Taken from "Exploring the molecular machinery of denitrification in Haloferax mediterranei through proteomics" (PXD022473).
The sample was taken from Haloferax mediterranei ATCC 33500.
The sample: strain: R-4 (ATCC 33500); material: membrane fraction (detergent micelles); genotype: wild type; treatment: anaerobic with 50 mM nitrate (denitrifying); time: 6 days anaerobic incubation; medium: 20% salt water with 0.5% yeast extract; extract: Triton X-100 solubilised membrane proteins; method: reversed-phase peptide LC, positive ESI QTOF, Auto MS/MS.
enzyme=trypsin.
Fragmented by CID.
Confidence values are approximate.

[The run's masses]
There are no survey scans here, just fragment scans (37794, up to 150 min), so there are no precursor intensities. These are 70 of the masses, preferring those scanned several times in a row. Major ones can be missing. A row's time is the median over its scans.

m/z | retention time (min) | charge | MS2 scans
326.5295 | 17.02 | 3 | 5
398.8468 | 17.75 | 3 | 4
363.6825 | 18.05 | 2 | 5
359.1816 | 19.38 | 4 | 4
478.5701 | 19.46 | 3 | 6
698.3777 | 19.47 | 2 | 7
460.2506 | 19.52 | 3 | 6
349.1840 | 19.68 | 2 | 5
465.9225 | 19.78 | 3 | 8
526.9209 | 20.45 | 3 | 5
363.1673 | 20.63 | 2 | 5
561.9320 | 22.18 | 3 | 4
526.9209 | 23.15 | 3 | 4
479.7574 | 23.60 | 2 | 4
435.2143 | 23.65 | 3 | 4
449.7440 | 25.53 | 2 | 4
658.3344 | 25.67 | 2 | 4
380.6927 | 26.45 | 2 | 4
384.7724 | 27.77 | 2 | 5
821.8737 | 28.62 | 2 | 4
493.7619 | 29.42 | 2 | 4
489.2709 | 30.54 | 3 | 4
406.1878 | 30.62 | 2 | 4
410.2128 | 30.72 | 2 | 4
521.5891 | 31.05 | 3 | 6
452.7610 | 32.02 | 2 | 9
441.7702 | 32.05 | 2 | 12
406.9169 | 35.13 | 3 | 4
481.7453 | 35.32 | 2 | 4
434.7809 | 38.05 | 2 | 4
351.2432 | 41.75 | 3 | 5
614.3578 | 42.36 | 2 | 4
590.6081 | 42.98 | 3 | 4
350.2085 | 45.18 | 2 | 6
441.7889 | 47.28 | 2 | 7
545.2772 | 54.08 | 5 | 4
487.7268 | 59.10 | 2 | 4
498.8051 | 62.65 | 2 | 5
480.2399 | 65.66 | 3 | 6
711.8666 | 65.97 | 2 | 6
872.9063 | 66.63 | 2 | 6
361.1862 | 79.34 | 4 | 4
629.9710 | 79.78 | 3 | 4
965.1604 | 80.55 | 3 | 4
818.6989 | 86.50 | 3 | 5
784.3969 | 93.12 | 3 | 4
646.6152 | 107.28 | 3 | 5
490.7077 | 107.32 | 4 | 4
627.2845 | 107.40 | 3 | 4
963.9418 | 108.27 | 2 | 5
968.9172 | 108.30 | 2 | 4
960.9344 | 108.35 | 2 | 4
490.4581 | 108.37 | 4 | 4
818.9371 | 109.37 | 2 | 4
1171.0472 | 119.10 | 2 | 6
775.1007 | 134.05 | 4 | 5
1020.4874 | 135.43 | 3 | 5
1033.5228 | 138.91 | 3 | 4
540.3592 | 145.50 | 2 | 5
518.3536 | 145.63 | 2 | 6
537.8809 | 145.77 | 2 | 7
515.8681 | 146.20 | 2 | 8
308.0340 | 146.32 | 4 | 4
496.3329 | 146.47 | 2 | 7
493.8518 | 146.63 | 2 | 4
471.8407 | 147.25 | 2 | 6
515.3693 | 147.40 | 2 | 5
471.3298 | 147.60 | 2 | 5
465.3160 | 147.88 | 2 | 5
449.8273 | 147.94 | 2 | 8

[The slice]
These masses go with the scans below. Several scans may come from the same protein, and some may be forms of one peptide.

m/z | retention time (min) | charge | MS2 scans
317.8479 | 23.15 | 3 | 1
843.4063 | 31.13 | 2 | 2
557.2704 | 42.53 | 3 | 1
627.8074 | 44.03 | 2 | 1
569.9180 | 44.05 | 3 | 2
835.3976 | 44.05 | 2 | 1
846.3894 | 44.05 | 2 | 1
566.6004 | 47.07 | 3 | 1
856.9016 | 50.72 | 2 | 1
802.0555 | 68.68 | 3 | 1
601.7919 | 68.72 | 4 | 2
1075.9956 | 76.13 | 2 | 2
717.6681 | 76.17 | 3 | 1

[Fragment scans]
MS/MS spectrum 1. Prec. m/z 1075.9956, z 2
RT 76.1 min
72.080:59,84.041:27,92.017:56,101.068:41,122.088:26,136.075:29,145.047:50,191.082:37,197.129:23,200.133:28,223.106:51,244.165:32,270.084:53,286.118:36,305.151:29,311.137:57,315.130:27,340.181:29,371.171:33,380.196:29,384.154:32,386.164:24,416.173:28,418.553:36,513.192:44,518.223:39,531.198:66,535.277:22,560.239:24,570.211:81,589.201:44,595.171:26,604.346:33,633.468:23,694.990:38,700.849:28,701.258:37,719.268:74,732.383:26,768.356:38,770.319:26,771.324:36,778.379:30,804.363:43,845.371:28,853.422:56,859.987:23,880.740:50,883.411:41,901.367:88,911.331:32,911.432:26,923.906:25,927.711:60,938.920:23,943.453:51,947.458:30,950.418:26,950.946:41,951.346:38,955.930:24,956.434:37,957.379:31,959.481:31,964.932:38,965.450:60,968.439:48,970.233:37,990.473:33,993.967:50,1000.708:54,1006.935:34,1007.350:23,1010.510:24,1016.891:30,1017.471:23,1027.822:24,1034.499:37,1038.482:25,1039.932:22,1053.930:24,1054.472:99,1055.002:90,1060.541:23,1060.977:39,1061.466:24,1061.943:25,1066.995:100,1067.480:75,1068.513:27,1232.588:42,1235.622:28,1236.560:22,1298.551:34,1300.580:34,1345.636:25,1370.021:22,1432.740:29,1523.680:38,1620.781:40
Peak annotations: y2+ +FG (223.106); y3+ +Y (386.164); y8+ (853.422); y9+ +H (990.473); y11+ +EL (1232.588); y13+ +SI (1432.740); y15+ +GM (1620.781); b4+ (416.173); b5+ +D (531.198); b7+ +GM (719.268); b12+ (1298.551); b15+ +PGA (1523.680); b17++ +K(carb)A (883.411); b18++ +Y (964.932); b19++ +F (1038.482); y17-NH3++ (923.906); b5-H2O+ (513.192); b6-H2O+ (570.211); b7-H2O+ (701.258); b9-H2O+ (901.367); b18-H2O++ (955.930); b18-NH3++ (956.434); precursor-H2O++ (1066.995); precursor-NH3++ (1067.480); internal AQD (315.130); immonium Y (136.075)
Sequence: ESAQDGMSIELHPGAK(carb)AYFG
Confidence: 0.90
Runners-up: none in contention
Protein: C4-dicarboxylate ABC transporter substrate-binding protein (imp, I3R8S8)

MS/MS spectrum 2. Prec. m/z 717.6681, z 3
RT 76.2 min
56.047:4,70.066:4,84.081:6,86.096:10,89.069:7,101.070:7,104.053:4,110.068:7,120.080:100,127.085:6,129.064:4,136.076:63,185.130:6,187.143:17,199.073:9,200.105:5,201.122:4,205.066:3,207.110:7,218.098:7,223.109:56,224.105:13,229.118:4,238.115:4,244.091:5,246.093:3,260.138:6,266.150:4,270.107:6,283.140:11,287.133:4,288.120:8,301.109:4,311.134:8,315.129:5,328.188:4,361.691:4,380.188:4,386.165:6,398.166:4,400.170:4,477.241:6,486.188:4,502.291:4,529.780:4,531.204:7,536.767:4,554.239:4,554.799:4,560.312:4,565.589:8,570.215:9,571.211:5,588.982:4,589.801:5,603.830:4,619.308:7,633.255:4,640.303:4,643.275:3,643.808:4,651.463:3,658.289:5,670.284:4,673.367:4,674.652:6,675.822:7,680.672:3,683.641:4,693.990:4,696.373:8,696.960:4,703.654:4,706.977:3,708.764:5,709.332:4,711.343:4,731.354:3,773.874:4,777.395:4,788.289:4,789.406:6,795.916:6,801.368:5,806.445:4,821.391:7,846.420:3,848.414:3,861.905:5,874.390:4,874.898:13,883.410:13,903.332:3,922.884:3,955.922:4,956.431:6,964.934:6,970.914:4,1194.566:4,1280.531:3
Peak annotations: y2+ +FG (223.109); y3+ +Y (386.165); y19+++ (674.652); b3+ +ESA (288.120); b5+ +QD (531.204); b17++ (883.410); b18++ +Y (964.934); y14-NH3++ (773.874); b2-H2O+ (199.073); b3-H2O+ (270.107); b4-H2O+ (398.166); b6-H2O+ (570.215); b8-H2O+ (788.289); b17-H2O++ (874.390); b17-NH3++ (874.898); b18-H2O++ (955.922); b18-NH3++ (956.431); internal GA (129.064); internal SI (201.122); internal QD (244.091); internal SAQ (287.133); internal AQD (315.129); internal ELHP (477.241); immonium P (70.066); immonium L/I (86.096); immonium Q (101.070); immonium M (104.053); immonium H (110.068); immonium F (120.080); immonium Y (136.076)
Sequence: ESAQDGMSIELHPGAK(carb)AYFG
Confidence: 0.40
Runners-up: anything else (prob. 0.60)
Protein: C4-dicarboxylate ABC transporter substrate-binding protein (imp, I3R8S8), if the peptide is right

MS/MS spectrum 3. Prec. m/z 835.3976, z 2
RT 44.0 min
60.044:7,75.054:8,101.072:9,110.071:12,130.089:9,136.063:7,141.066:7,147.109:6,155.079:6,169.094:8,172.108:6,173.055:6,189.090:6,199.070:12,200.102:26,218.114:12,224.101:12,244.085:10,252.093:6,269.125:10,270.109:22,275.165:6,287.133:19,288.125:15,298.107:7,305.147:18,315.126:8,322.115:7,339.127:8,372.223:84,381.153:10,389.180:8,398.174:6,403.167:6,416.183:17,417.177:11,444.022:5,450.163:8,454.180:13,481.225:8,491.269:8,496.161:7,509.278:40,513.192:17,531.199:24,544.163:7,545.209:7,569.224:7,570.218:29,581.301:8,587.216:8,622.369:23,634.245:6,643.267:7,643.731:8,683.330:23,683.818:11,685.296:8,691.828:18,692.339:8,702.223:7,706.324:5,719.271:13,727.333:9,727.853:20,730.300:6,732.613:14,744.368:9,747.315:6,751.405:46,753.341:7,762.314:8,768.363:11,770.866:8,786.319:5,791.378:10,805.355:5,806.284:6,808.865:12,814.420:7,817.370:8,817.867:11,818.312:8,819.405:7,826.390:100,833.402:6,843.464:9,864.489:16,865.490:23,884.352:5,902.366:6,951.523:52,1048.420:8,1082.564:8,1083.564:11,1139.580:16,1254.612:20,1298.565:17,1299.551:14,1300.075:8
Compared with scan 1, the neutral mass is about 481.20 Da lighter. The peaks in common include that scan's b4+, b5+, b7+ and b12+. Moved by the same mass: that scan's y8+ to 372.223 (y4+ here), y9+ to 509.278 (y5+ here), y11+ to 751.405 (y7+ here), y13+ to 951.523 (y9+ here), y15+ to 1139.580 (y11+ here).
Peak annotations: y4+ (372.223); y5+ +H (509.278); y6+ +L (622.369); y7+ +E (751.405); y8+ +I (864.489); y9+ +S (951.523); y10+ +M (1082.564); y11+ +G (1139.580); y12+ +D (1254.612); y13++ +Q (691.828); y15++ +SA (770.866); b4+ (416.183); b5+ +D (531.199); b7+ +GM (719.271); b8+ +S (806.284); b10+ +IE (1048.420); b12+ +LH (1298.565); y1-NH3+ (130.089); y13-NH3++ (683.330); b2-H2O+ (199.070); b3-H2O+ (270.109); b5-H2O+ (513.192); b6-H2O+ (570.218); b9-NH3+ (902.366); b15-H2O++ (753.341); a2+ (189.090); precursor-H2O++ (826.390); internal AQ-CO (172.108); internal DG (173.055); internal AQ (200.102); internal SAQ-H2O (269.125); internal SAQ (287.133); internal AQD (315.126); internal GMSI (389.180); immonium S (60.044); immonium Q (101.072); immonium H (110.071)
Sequence: ESAQDGMSIELHPGAK
Confidence: 0.99
Runners-up: none in contention
Protein: C4-dicarboxylate ABC transporter substrate-binding protein (imp, I3R8S8)

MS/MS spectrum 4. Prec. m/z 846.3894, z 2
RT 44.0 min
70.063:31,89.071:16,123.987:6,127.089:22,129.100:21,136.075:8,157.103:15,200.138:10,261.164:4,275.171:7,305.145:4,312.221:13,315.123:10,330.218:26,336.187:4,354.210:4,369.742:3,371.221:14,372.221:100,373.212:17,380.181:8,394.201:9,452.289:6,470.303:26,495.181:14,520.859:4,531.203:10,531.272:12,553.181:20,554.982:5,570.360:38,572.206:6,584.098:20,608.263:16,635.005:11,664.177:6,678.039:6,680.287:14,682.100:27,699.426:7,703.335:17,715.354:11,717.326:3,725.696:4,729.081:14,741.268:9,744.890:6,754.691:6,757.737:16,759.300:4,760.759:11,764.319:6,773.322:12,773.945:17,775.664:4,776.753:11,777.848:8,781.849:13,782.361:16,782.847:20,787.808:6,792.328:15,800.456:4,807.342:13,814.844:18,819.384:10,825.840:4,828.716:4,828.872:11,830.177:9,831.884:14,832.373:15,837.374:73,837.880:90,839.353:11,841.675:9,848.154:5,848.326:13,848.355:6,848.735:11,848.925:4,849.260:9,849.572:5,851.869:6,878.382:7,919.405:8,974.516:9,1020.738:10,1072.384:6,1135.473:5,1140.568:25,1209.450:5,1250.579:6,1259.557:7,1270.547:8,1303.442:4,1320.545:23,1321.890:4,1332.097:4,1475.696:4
Peak annotations: none
Sequence: none found

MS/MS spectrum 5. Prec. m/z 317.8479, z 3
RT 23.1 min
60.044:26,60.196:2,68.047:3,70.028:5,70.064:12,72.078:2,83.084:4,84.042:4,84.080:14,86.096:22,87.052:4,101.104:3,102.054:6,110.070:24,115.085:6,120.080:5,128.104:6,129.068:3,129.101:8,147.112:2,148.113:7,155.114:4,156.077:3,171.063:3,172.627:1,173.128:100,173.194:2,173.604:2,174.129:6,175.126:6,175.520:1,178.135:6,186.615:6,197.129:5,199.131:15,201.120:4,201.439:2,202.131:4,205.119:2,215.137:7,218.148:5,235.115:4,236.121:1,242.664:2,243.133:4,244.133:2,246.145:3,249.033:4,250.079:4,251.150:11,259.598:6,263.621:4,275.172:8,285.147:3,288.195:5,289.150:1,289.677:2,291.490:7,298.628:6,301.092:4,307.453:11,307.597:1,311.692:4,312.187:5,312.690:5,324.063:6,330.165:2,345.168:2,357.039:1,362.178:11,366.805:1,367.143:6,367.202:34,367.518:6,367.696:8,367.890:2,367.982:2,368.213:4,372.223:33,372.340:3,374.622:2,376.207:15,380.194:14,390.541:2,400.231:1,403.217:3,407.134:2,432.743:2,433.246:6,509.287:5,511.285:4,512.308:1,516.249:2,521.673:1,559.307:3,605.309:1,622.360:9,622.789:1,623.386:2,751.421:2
Relative to scan 3, this peptide measures about 718.26 Da lighter. The peaks in common include scan 3's y4+, y5+, y6+ and y7+. Shifted by that mass: scan 3's b10+ to 330.165 (b3+ here).
Peak annotations: y1+ +K (147.112); y2+ +A (218.148); y3+ +G (275.172); y4+ +P (372.223); y4++ (186.615); y5+ +H (509.287); y6+ +L (622.360); y6++ (311.692); y7+ +E (751.421); y7++ (376.207); y8++ +I (432.743); b2+ +SI (201.120); b3+ +E (330.165); b7++ (367.696); b8++ +A (403.217); y1-H2O+ (129.101); y7-H2O++ (367.202); a1+ (60.044); a2+ (173.128); internal IE-CO (215.137); internal IE (243.133); internal LH (251.150); internal ELH (380.194); immonium P (70.064); immonium K-NH3 (84.080); immonium L/I (86.096); immonium E (102.054); immonium H (110.070)
Sequence: SIELHPGAK
Confidence: 0.99
Runners-up: none in contention
Protein: C4-dicarboxylate ABC transporter substrate-binding protein (imp, I3R8S8)

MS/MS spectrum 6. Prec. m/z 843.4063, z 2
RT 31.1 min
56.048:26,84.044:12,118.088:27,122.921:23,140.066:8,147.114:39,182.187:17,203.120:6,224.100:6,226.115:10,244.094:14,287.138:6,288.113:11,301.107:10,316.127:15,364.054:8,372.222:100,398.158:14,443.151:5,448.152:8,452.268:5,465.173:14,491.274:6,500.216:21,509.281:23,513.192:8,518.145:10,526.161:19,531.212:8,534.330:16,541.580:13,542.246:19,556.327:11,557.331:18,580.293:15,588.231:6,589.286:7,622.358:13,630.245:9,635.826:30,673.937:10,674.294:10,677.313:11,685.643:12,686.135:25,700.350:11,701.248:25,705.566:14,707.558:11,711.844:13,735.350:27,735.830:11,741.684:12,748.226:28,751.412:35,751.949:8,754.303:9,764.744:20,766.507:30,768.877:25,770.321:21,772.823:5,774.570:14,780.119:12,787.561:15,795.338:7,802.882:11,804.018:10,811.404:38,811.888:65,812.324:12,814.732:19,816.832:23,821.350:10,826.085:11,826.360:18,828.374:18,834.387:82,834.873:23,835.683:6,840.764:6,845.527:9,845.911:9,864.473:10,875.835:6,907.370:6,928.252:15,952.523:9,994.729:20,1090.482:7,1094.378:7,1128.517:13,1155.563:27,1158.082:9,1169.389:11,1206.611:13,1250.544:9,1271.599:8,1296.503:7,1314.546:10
Relative to scan 3, the neutral mass is about 16.02 Da heavier. Recurring here: that scan's b5+, y4+, y5+, y6+, y7+ and y8+.
Peak annotations: y1+ +K (147.114); y4+ +PGA (372.222); y5+ +H (509.281); y6+ +L (622.358); y7+ +E (751.412); y8+ +I (864.473); y11+ +GM(ox)S (1155.563); y14++ +AQD (735.350); b3+ +ESA (288.113); b5+ +QD (531.212); b6+ +G (588.231); b12+ (1314.546); b15++ +PGA (770.321); y12-CH4SO+ (1206.611); b4-H2O+ (398.158); b5-H2O+ (513.192); precursor-H2O++ (834.387); precursor-NH3++ (834.873); internal PGA (226.115); immonium E-H2O (84.044)
Sequence: ESAQDGM(ox)SIELHPGAK
Confidence: 0.90
Runners-up: none in contention
Protein: C4-dicarboxylate ABC transporter substrate-binding protein (imp, I3R8S8)

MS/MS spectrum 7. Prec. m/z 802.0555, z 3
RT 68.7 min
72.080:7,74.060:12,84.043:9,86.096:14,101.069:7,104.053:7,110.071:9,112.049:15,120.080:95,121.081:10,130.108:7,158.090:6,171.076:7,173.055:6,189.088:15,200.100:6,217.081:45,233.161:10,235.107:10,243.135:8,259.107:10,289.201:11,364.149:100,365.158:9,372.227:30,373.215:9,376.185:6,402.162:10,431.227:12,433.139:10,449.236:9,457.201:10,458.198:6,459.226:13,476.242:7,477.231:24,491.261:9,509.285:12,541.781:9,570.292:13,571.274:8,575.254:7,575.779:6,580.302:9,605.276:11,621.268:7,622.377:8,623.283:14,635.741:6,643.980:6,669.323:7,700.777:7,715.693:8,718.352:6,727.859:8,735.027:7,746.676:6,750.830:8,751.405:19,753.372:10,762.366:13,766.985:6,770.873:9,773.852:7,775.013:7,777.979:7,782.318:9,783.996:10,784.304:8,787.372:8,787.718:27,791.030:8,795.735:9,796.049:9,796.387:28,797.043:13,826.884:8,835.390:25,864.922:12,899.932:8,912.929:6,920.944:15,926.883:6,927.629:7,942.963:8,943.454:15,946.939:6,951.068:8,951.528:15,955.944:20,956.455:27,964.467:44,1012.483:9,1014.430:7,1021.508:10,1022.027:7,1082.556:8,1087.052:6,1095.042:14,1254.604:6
Relative to scan 3, the neutral mass is about 734.36 Da heavier. The peaks in common include that scan's y4+, y5+, y6+, y7+, y9+, y10+, y12+ and y15++.
Peak annotations: y1++ +K (74.060); y4+ +PGA (372.227); y5+ +H (509.285); y6+ +L (622.377); y7+ +E (751.405); y9+ +SI (951.528); y10+ +M (1082.556); y10++ (541.781); y11++ +G (570.292); y12+ +D (1254.604); y15++ +SAQ (770.873); y16++ +E (835.390); y17++ +K(carb) (920.944); y18++ +S (964.467); b2+ +TD (217.081); b3+ +F (364.149); b4+ +I (477.231); b10++ (575.779); y15-NH3++ (762.366); y16-NH3++ (826.884); y18-NH3++ (955.944); y19-NH3++ (1012.483); b4-H2O+ (459.226); b6-NH3+ (718.352); a2+ (189.088); a4+ (449.236); precursor-H2O+++ (796.049); precursor-NH3+++ (796.387); internal DG (173.055); internal AQ (200.100); internal IE (243.135); internal DFI (376.185); internal SAQD (402.162); immonium E-H2O (84.043); immonium L/I (86.096); immonium M (104.053); immonium H (110.071); immonium F (120.080)
Sequence: TDFISK(carb)ESAQDGMSIELHPGAK
Confidence: 0.90
Runners-up: none in contention
Protein: C4-dicarboxylate ABC transporter substrate-binding protein (imp, I3R8S8)

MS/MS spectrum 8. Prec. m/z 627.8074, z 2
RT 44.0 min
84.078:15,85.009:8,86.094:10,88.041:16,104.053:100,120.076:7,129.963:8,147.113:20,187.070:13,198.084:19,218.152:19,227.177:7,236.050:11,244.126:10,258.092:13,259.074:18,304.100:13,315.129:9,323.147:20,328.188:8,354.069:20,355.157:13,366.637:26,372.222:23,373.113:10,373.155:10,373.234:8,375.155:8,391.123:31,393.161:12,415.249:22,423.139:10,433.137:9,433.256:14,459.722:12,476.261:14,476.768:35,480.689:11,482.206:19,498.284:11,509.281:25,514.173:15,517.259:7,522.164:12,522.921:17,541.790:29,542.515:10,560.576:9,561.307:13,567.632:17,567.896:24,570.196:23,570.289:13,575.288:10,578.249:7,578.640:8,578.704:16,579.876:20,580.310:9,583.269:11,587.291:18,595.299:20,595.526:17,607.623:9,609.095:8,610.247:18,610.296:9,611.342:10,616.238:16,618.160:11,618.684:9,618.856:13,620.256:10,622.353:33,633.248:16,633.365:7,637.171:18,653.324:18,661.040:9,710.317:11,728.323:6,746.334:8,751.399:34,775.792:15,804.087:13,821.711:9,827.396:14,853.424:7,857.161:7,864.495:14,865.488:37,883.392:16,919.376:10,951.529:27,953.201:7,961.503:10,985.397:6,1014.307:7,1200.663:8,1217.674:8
Against scan 5, this peptide measures about 303.08 Da heavier. Shared peaks include that scan's y1+, y2+, y4+, y5+ and y6+. Shifted by that mass: scan 5's b3+ to 633.248 (b6+ here).
Peak annotations: y1+ +K (147.113); y2+ +A (218.152); y4+ +PG (372.222); y5+ +H (509.281); y6+ +L (622.353); y7+ +E (751.399); y8+ +I (864.495); y9+ +S (951.529); y9++ (476.261); y10++ +M (541.790); y11++ +G (570.289); b3+ +DGM (304.100); b4+ +S (391.123); b6+ +IE (633.248); b7+ +L (746.334); b8+ +H (883.392); b4-H2O+ (373.113); b7-H2O+ (728.323); immonium L/I (86.094); immonium M (104.053)
Sequence: DGMSIELHPGAK
Confidence: 0.90
Runners-up: none in contention
Protein: C4-dicarboxylate ABC transporter substrate-binding protein (imp, I3R8S8)

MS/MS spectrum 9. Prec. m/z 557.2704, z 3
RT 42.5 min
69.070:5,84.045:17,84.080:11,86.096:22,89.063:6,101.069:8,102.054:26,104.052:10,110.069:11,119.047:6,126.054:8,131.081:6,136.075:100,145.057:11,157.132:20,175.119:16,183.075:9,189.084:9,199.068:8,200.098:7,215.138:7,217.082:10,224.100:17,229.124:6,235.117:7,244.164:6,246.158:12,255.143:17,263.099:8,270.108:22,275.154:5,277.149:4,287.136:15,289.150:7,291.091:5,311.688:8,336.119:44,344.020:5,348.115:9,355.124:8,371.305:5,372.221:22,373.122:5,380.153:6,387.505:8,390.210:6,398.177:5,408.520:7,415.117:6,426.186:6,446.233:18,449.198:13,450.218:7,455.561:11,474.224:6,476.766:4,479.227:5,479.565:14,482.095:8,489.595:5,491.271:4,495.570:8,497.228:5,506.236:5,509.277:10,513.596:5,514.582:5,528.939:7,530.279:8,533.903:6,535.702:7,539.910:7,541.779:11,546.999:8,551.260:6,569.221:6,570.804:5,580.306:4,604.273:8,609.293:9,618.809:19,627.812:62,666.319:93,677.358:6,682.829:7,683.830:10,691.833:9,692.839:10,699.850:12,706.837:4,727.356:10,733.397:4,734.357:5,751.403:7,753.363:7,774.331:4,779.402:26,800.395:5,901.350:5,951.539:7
The same neutral mass as scan 3, at another charge, but 2 min earlier. The peaks in common include scan 3's y4+, y5+, y7+, y9+ and y13++.
Peak annotations: y4+ (372.221); y5+ +H (509.277); y5++ (255.143); y6++ +L (311.688); y7+ +E (751.403); y9+ +SI (951.539); y10++ +M (541.779); y12++ +DG (627.812); y13++ +Q (691.833); y14++ +A (727.356); b2+ +ES (217.082); y7-H2O+ (733.397); y12-H2O++ (618.809); y13-H2O++ (682.829); b2-H2O+ (199.068); b3-H2O+ (270.108); b9-H2O+ (901.350); a1+ (102.054); a2+ (189.084); precursor-H2O+++ (551.260); immonium E-H2O (84.045); immonium K-NH3 (84.080); immonium L/I (86.096); immonium Q (101.069); immonium M (104.052); immonium H (110.069)
Sequence: ESAQDGMSIELHPGAK
Confidence: 0.99
Runners-up: none in contention
Protein: C4-dicarboxylate ABC transporter substrate-binding protein (imp, I3R8S8)
Another precursor seems to contribute: DGYLGYAEAR (2+, m/z 557.76): y1+ (175.119); b3+ (336.119); y4+ (446.233); b4+ (449.198); y5+ (609.293); y6+ (666.319); y7+ (779.402)

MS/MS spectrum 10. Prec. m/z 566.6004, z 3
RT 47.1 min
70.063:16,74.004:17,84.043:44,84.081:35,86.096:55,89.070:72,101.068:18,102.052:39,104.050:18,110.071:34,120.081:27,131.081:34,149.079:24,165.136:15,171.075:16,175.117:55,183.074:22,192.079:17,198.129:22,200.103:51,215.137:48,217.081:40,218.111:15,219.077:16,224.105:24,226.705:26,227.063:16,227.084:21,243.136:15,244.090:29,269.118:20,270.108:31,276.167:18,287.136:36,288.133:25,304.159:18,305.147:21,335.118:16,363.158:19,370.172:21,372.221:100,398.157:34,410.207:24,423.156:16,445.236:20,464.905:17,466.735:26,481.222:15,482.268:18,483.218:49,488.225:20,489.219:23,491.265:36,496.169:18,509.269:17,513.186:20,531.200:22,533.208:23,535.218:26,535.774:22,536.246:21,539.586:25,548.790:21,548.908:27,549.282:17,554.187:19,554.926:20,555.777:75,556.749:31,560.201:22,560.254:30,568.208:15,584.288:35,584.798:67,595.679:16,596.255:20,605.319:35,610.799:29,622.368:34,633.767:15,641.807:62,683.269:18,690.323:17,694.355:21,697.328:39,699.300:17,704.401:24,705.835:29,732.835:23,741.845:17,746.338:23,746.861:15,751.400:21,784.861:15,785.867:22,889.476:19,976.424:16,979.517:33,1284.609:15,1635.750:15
Against scan 9, this peptide measures about 27.99 Da heavier. Recurring here: that scan's b2+, y4+ and y7+. Shifted by that mass, divided by the ion's charge: that scan's y9+ to 979.517, y10++ to 555.777, y12++ to 641.807, y13++ to 705.835.
Peak annotations: y4+ (372.221); y6+ +LH (622.368); y7+ +E (751.400); y9+ +S(fo)I (979.517); y10++ +M (555.777); y11++ +G (584.288); y12++ +D (641.807); y13++ +Q (705.835); y15++ +SA (784.861); b2+ +ES (217.081); b5+ +AQD (531.200); y13-NH3++ (697.328); y14-NH3++ (732.835); b3-H2O+ (270.108); b4-H2O+ (398.157); b5-H2O+ (513.186); a1+ (102.052); immonium P (70.063); immonium E-H2O (84.043); immonium K-NH3 (84.081); immonium L/I (86.096); immonium M (104.050); immonium H (110.071)
Sequence: ESAQDGMS(fo)IELHPGAK
Confidence: 0.85
Runners-up: anything else (prob. 0.15)
Protein: C4-dicarboxylate ABC transporter substrate-binding protein (imp, I3R8S8)

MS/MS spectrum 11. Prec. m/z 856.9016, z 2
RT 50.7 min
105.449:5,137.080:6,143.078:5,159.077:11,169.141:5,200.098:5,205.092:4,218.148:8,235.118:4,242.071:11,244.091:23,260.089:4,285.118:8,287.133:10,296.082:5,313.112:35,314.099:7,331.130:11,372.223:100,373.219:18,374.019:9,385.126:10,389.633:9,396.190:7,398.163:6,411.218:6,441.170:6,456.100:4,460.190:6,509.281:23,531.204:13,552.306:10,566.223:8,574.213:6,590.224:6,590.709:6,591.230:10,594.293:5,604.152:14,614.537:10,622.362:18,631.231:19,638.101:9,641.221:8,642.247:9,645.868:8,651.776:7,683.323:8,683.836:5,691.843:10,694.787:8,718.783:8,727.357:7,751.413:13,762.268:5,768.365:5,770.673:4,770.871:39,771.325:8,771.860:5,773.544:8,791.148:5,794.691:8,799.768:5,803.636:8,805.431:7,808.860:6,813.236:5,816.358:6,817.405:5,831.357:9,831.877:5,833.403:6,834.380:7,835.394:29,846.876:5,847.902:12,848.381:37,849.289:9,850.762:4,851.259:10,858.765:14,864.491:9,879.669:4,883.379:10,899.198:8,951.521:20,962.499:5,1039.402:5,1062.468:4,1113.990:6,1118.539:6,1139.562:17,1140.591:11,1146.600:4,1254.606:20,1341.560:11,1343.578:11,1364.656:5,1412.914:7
Compared with scan 9, the neutral mass is about 43.00 Da heavier. Shared peaks include that scan's y4+, y5+, y7+, y9+, y13++ and y14++. Shifted by that mass: that scan's b2+ to 260.089.
Peak annotations: y2+ +AK (218.148); y4+ +PG (372.223); y5+ +H (509.281); y6+ +L (622.362); y7+ +E (751.413); y8+ +I (864.491); y9+ +S (951.521); y12+ +DGM (1254.606); y13++ +Q (691.843); y14++ +A (727.357); y15++ +S (770.871); b2+ +(carb)-ES (260.089); b3+ +A (331.130); b5+ +QD (574.213); b6+ +G (631.231); b7+ +M (762.268); b8+ +S (849.289); b12+ (1341.560); y13-H2O+ (1364.656); y13-NH3++ (683.323); b3-H2O+ (313.112); b4-H2O+ (441.170); precursor-H2O++ (847.902); precursor-NH3++ (848.381); internal SA (159.077); internal HP (235.118); internal QD (244.091); internal SAQ (287.133)
Sequence: (carb)-ESAQDGMSIELHPGAK
Confidence: 0.90
Runners-up: none in contention
Protein: C4-dicarboxylate ABC transporter substrate-binding protein (imp, I3R8S8)

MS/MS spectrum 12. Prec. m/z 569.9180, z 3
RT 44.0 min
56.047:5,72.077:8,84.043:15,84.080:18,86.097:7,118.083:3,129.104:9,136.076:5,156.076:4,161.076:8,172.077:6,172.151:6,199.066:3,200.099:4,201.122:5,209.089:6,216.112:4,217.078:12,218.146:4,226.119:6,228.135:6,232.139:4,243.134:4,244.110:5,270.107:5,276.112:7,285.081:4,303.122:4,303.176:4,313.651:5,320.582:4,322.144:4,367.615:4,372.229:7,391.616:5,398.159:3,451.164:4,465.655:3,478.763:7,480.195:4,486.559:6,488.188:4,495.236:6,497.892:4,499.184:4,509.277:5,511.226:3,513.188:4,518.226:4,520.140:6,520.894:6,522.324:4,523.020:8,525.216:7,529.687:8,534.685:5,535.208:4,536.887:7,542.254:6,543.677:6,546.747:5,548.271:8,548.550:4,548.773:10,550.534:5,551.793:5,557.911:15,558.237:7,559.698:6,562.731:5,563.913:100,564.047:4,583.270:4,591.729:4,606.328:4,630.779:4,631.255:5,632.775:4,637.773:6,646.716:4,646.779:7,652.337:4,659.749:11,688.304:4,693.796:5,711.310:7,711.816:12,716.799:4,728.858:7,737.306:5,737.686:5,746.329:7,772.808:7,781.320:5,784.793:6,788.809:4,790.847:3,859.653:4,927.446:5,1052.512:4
Peak annotations: y2+ +AK (218.146); y4+ +PG (372.229); y5+ +H (509.277); y9++ (495.236); y12++ +DGM (646.779); y14++ +AQ (746.329); b2+ +ES (217.078); b15++ (781.320); y2-NH3+ (201.122); y6-NH3++ (303.176); y12-H2O++ (637.773); b2-H2O+ (199.066); b3-H2O+ (270.107); b4-H2O+ (398.159); b5-H2O+ (513.188); b12-H2O++ (659.749); b15-NH3++ (772.808); precursor-H2O+++ (563.913); internal PGA (226.119); immonium E-H2O (84.043); immonium K-NH3 (84.080); immonium L/I (86.097)
Sequence: ESAQDGMSIELHPGAK plus a calcium ion in place of two protons (+37.947 Da), site not determined
Confidence: 0.40
Runners-up: anything else (prob. 0.60)
Protein: C4-dicarboxylate ABC transporter substrate-binding protein (imp, I3R8S8), if the peptide is right

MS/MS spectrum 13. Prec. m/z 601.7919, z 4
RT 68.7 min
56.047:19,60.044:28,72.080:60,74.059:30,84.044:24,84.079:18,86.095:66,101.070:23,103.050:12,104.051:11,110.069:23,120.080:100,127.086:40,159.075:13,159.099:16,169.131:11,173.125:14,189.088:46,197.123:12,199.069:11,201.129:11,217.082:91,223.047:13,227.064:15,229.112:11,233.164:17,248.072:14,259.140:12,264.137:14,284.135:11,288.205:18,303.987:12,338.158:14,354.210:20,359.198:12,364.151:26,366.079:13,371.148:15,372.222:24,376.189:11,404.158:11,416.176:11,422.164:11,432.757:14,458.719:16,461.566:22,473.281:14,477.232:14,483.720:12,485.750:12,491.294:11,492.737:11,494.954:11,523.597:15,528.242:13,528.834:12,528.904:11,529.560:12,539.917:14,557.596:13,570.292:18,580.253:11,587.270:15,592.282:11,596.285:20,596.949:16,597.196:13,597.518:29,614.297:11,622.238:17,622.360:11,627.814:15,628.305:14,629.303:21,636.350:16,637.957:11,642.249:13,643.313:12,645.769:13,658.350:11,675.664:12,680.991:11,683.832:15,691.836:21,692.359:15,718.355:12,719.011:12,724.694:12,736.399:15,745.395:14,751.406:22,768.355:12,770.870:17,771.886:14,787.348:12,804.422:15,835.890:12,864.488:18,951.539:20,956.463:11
The same neutral mass as scan 7, at another charge and at about the same time. The peaks in common include that scan's b3+, b4+, y1++, y4+, y7+, y9+, y11++ and y15++.
Peak annotations: y1++ +K (74.059); y4+ +PGA (372.222); y6+ +LH (622.360); y7+ +E (751.406); y8+ +I (864.488); y8++ (432.757); y9+ +S (951.539); y11++ +GM (570.292); y12++ +D (627.814); y13++ +Q (691.836); y13+++ (461.566); y15++ +SA (770.870); y17+++ +K(carb)E (614.297); y18+++ +S (643.313); b2+ +TD (217.082); b3+ +F (364.151); b4+ +I (477.232); y4-H2O+ (354.210); b2-H2O+ (199.069); b6-NH3+ (718.355); a2+ (189.088); internal ESAQ (416.176); immonium S (60.044); immonium E-H2O (84.044); immonium K-NH3 (84.079); immonium L/I (86.095); immonium Q (101.070); immonium M (104.051); immonium H (110.069); immonium F (120.080)
Sequence: TDFISK(carb)ESAQDGMSIELHPGAK
Confidence: 0.85
Runners-up: anything else (prob. 0.15)
Protein: C4-dicarboxylate ABC transporter substrate-binding protein (imp, I3R8S8)

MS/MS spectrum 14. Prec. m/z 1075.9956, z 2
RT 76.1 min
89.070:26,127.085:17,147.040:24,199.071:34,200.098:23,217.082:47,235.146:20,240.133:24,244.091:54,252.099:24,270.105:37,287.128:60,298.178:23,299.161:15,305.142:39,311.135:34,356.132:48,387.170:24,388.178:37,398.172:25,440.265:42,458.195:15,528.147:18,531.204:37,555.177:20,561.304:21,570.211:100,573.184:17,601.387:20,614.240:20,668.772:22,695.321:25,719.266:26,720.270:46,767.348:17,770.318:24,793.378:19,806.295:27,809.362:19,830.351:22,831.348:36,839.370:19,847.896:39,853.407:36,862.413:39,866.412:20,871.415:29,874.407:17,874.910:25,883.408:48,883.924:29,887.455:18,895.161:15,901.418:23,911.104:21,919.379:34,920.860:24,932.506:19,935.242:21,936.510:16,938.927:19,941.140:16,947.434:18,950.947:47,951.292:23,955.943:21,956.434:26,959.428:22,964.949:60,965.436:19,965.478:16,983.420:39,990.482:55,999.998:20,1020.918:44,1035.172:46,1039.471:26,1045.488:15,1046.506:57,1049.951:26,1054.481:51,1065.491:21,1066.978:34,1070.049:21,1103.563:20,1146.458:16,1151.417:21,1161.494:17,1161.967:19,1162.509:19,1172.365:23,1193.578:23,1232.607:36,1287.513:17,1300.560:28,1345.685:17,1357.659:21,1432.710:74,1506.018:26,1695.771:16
The same precursor as scan 1 and at about the same time. Shared peaks include scan 1's b5+, b7+, b17++, b18++, y8+, y9+, y11+ and y13+.
Peak annotations: y8+ (853.407); y9+ +H (990.482); y10+ +L (1103.563); y11+ +E (1232.607); y12+ +I (1345.685); y13+ +S (1432.710); b2+ +ES (217.082); b5+ +AQD (531.204); b7+ +GM (719.266); b8+ +S (806.295); b9+ +I (919.379); b11+ +EL (1161.494); b16++ (847.896); b17++ +A (883.408); b18++ +Y (964.949); y18-NH3++ (959.428); b2-H2O+ (199.071); b3-H2O+ (270.105); b4-H2O+ (398.172); b6-H2O+ (570.211); b16-NH3++ (839.370); b17-H2O++ (874.407); b17-NH3++ (874.910); b18-H2O++ (955.943); b18-NH3++ (956.434); precursor-H2O++ (1066.978)
Sequence: ESAQDGMSIELHPGAK(carb)AYFG
Confidence: 0.85
Runners-up: anything else (prob. 0.15)
Protein: C4-dicarboxylate ABC transporter substrate-binding protein (imp, I3R8S8)

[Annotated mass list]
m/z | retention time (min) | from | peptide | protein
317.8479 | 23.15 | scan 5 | SIELHPGAK | imp
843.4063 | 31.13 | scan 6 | ESAQDGM(ox)SIELHPGAK | imp
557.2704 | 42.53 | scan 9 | ESAQDGMSIELHPGAK | imp
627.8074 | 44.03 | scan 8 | DGMSIELHPGAK | imp
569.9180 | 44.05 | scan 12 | ESAQDGMSIELHPGAK plus a calcium ion in place of two protons (+37.947 Da), site not determined (only a guess) | imp, if the peptide is right
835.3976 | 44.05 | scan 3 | ESAQDGMSIELHPGAK | imp
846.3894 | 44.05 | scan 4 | no label | -
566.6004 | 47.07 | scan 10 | ESAQDGMS(fo)IELHPGAK | imp
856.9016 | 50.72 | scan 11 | (carb)-ESAQDGMSIELHPGAK | imp
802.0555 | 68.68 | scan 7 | TDFISK(carb)ESAQDGMSIELHPGAK | imp
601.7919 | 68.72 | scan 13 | TDFISK(carb)ESAQDGMSIELHPGAK | imp
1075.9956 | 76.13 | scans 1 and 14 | ESAQDGMSIELHPGAK(carb)AYFG | imp
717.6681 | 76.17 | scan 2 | ESAQDGMSIELHPGAK(carb)AYFG (only a guess) | imp, if the peptide is right

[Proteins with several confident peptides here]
- Scans 1, 3, 5, 6, 7, 8, 9, 10, 11, 13 and 14: 5 peptides of C4-dicarboxylate ABC transporter substrate-binding protein (imp, I3R8S8). These scans cover residues 311-336 of its 336 residues. Scans 2 and 12 may belong here too.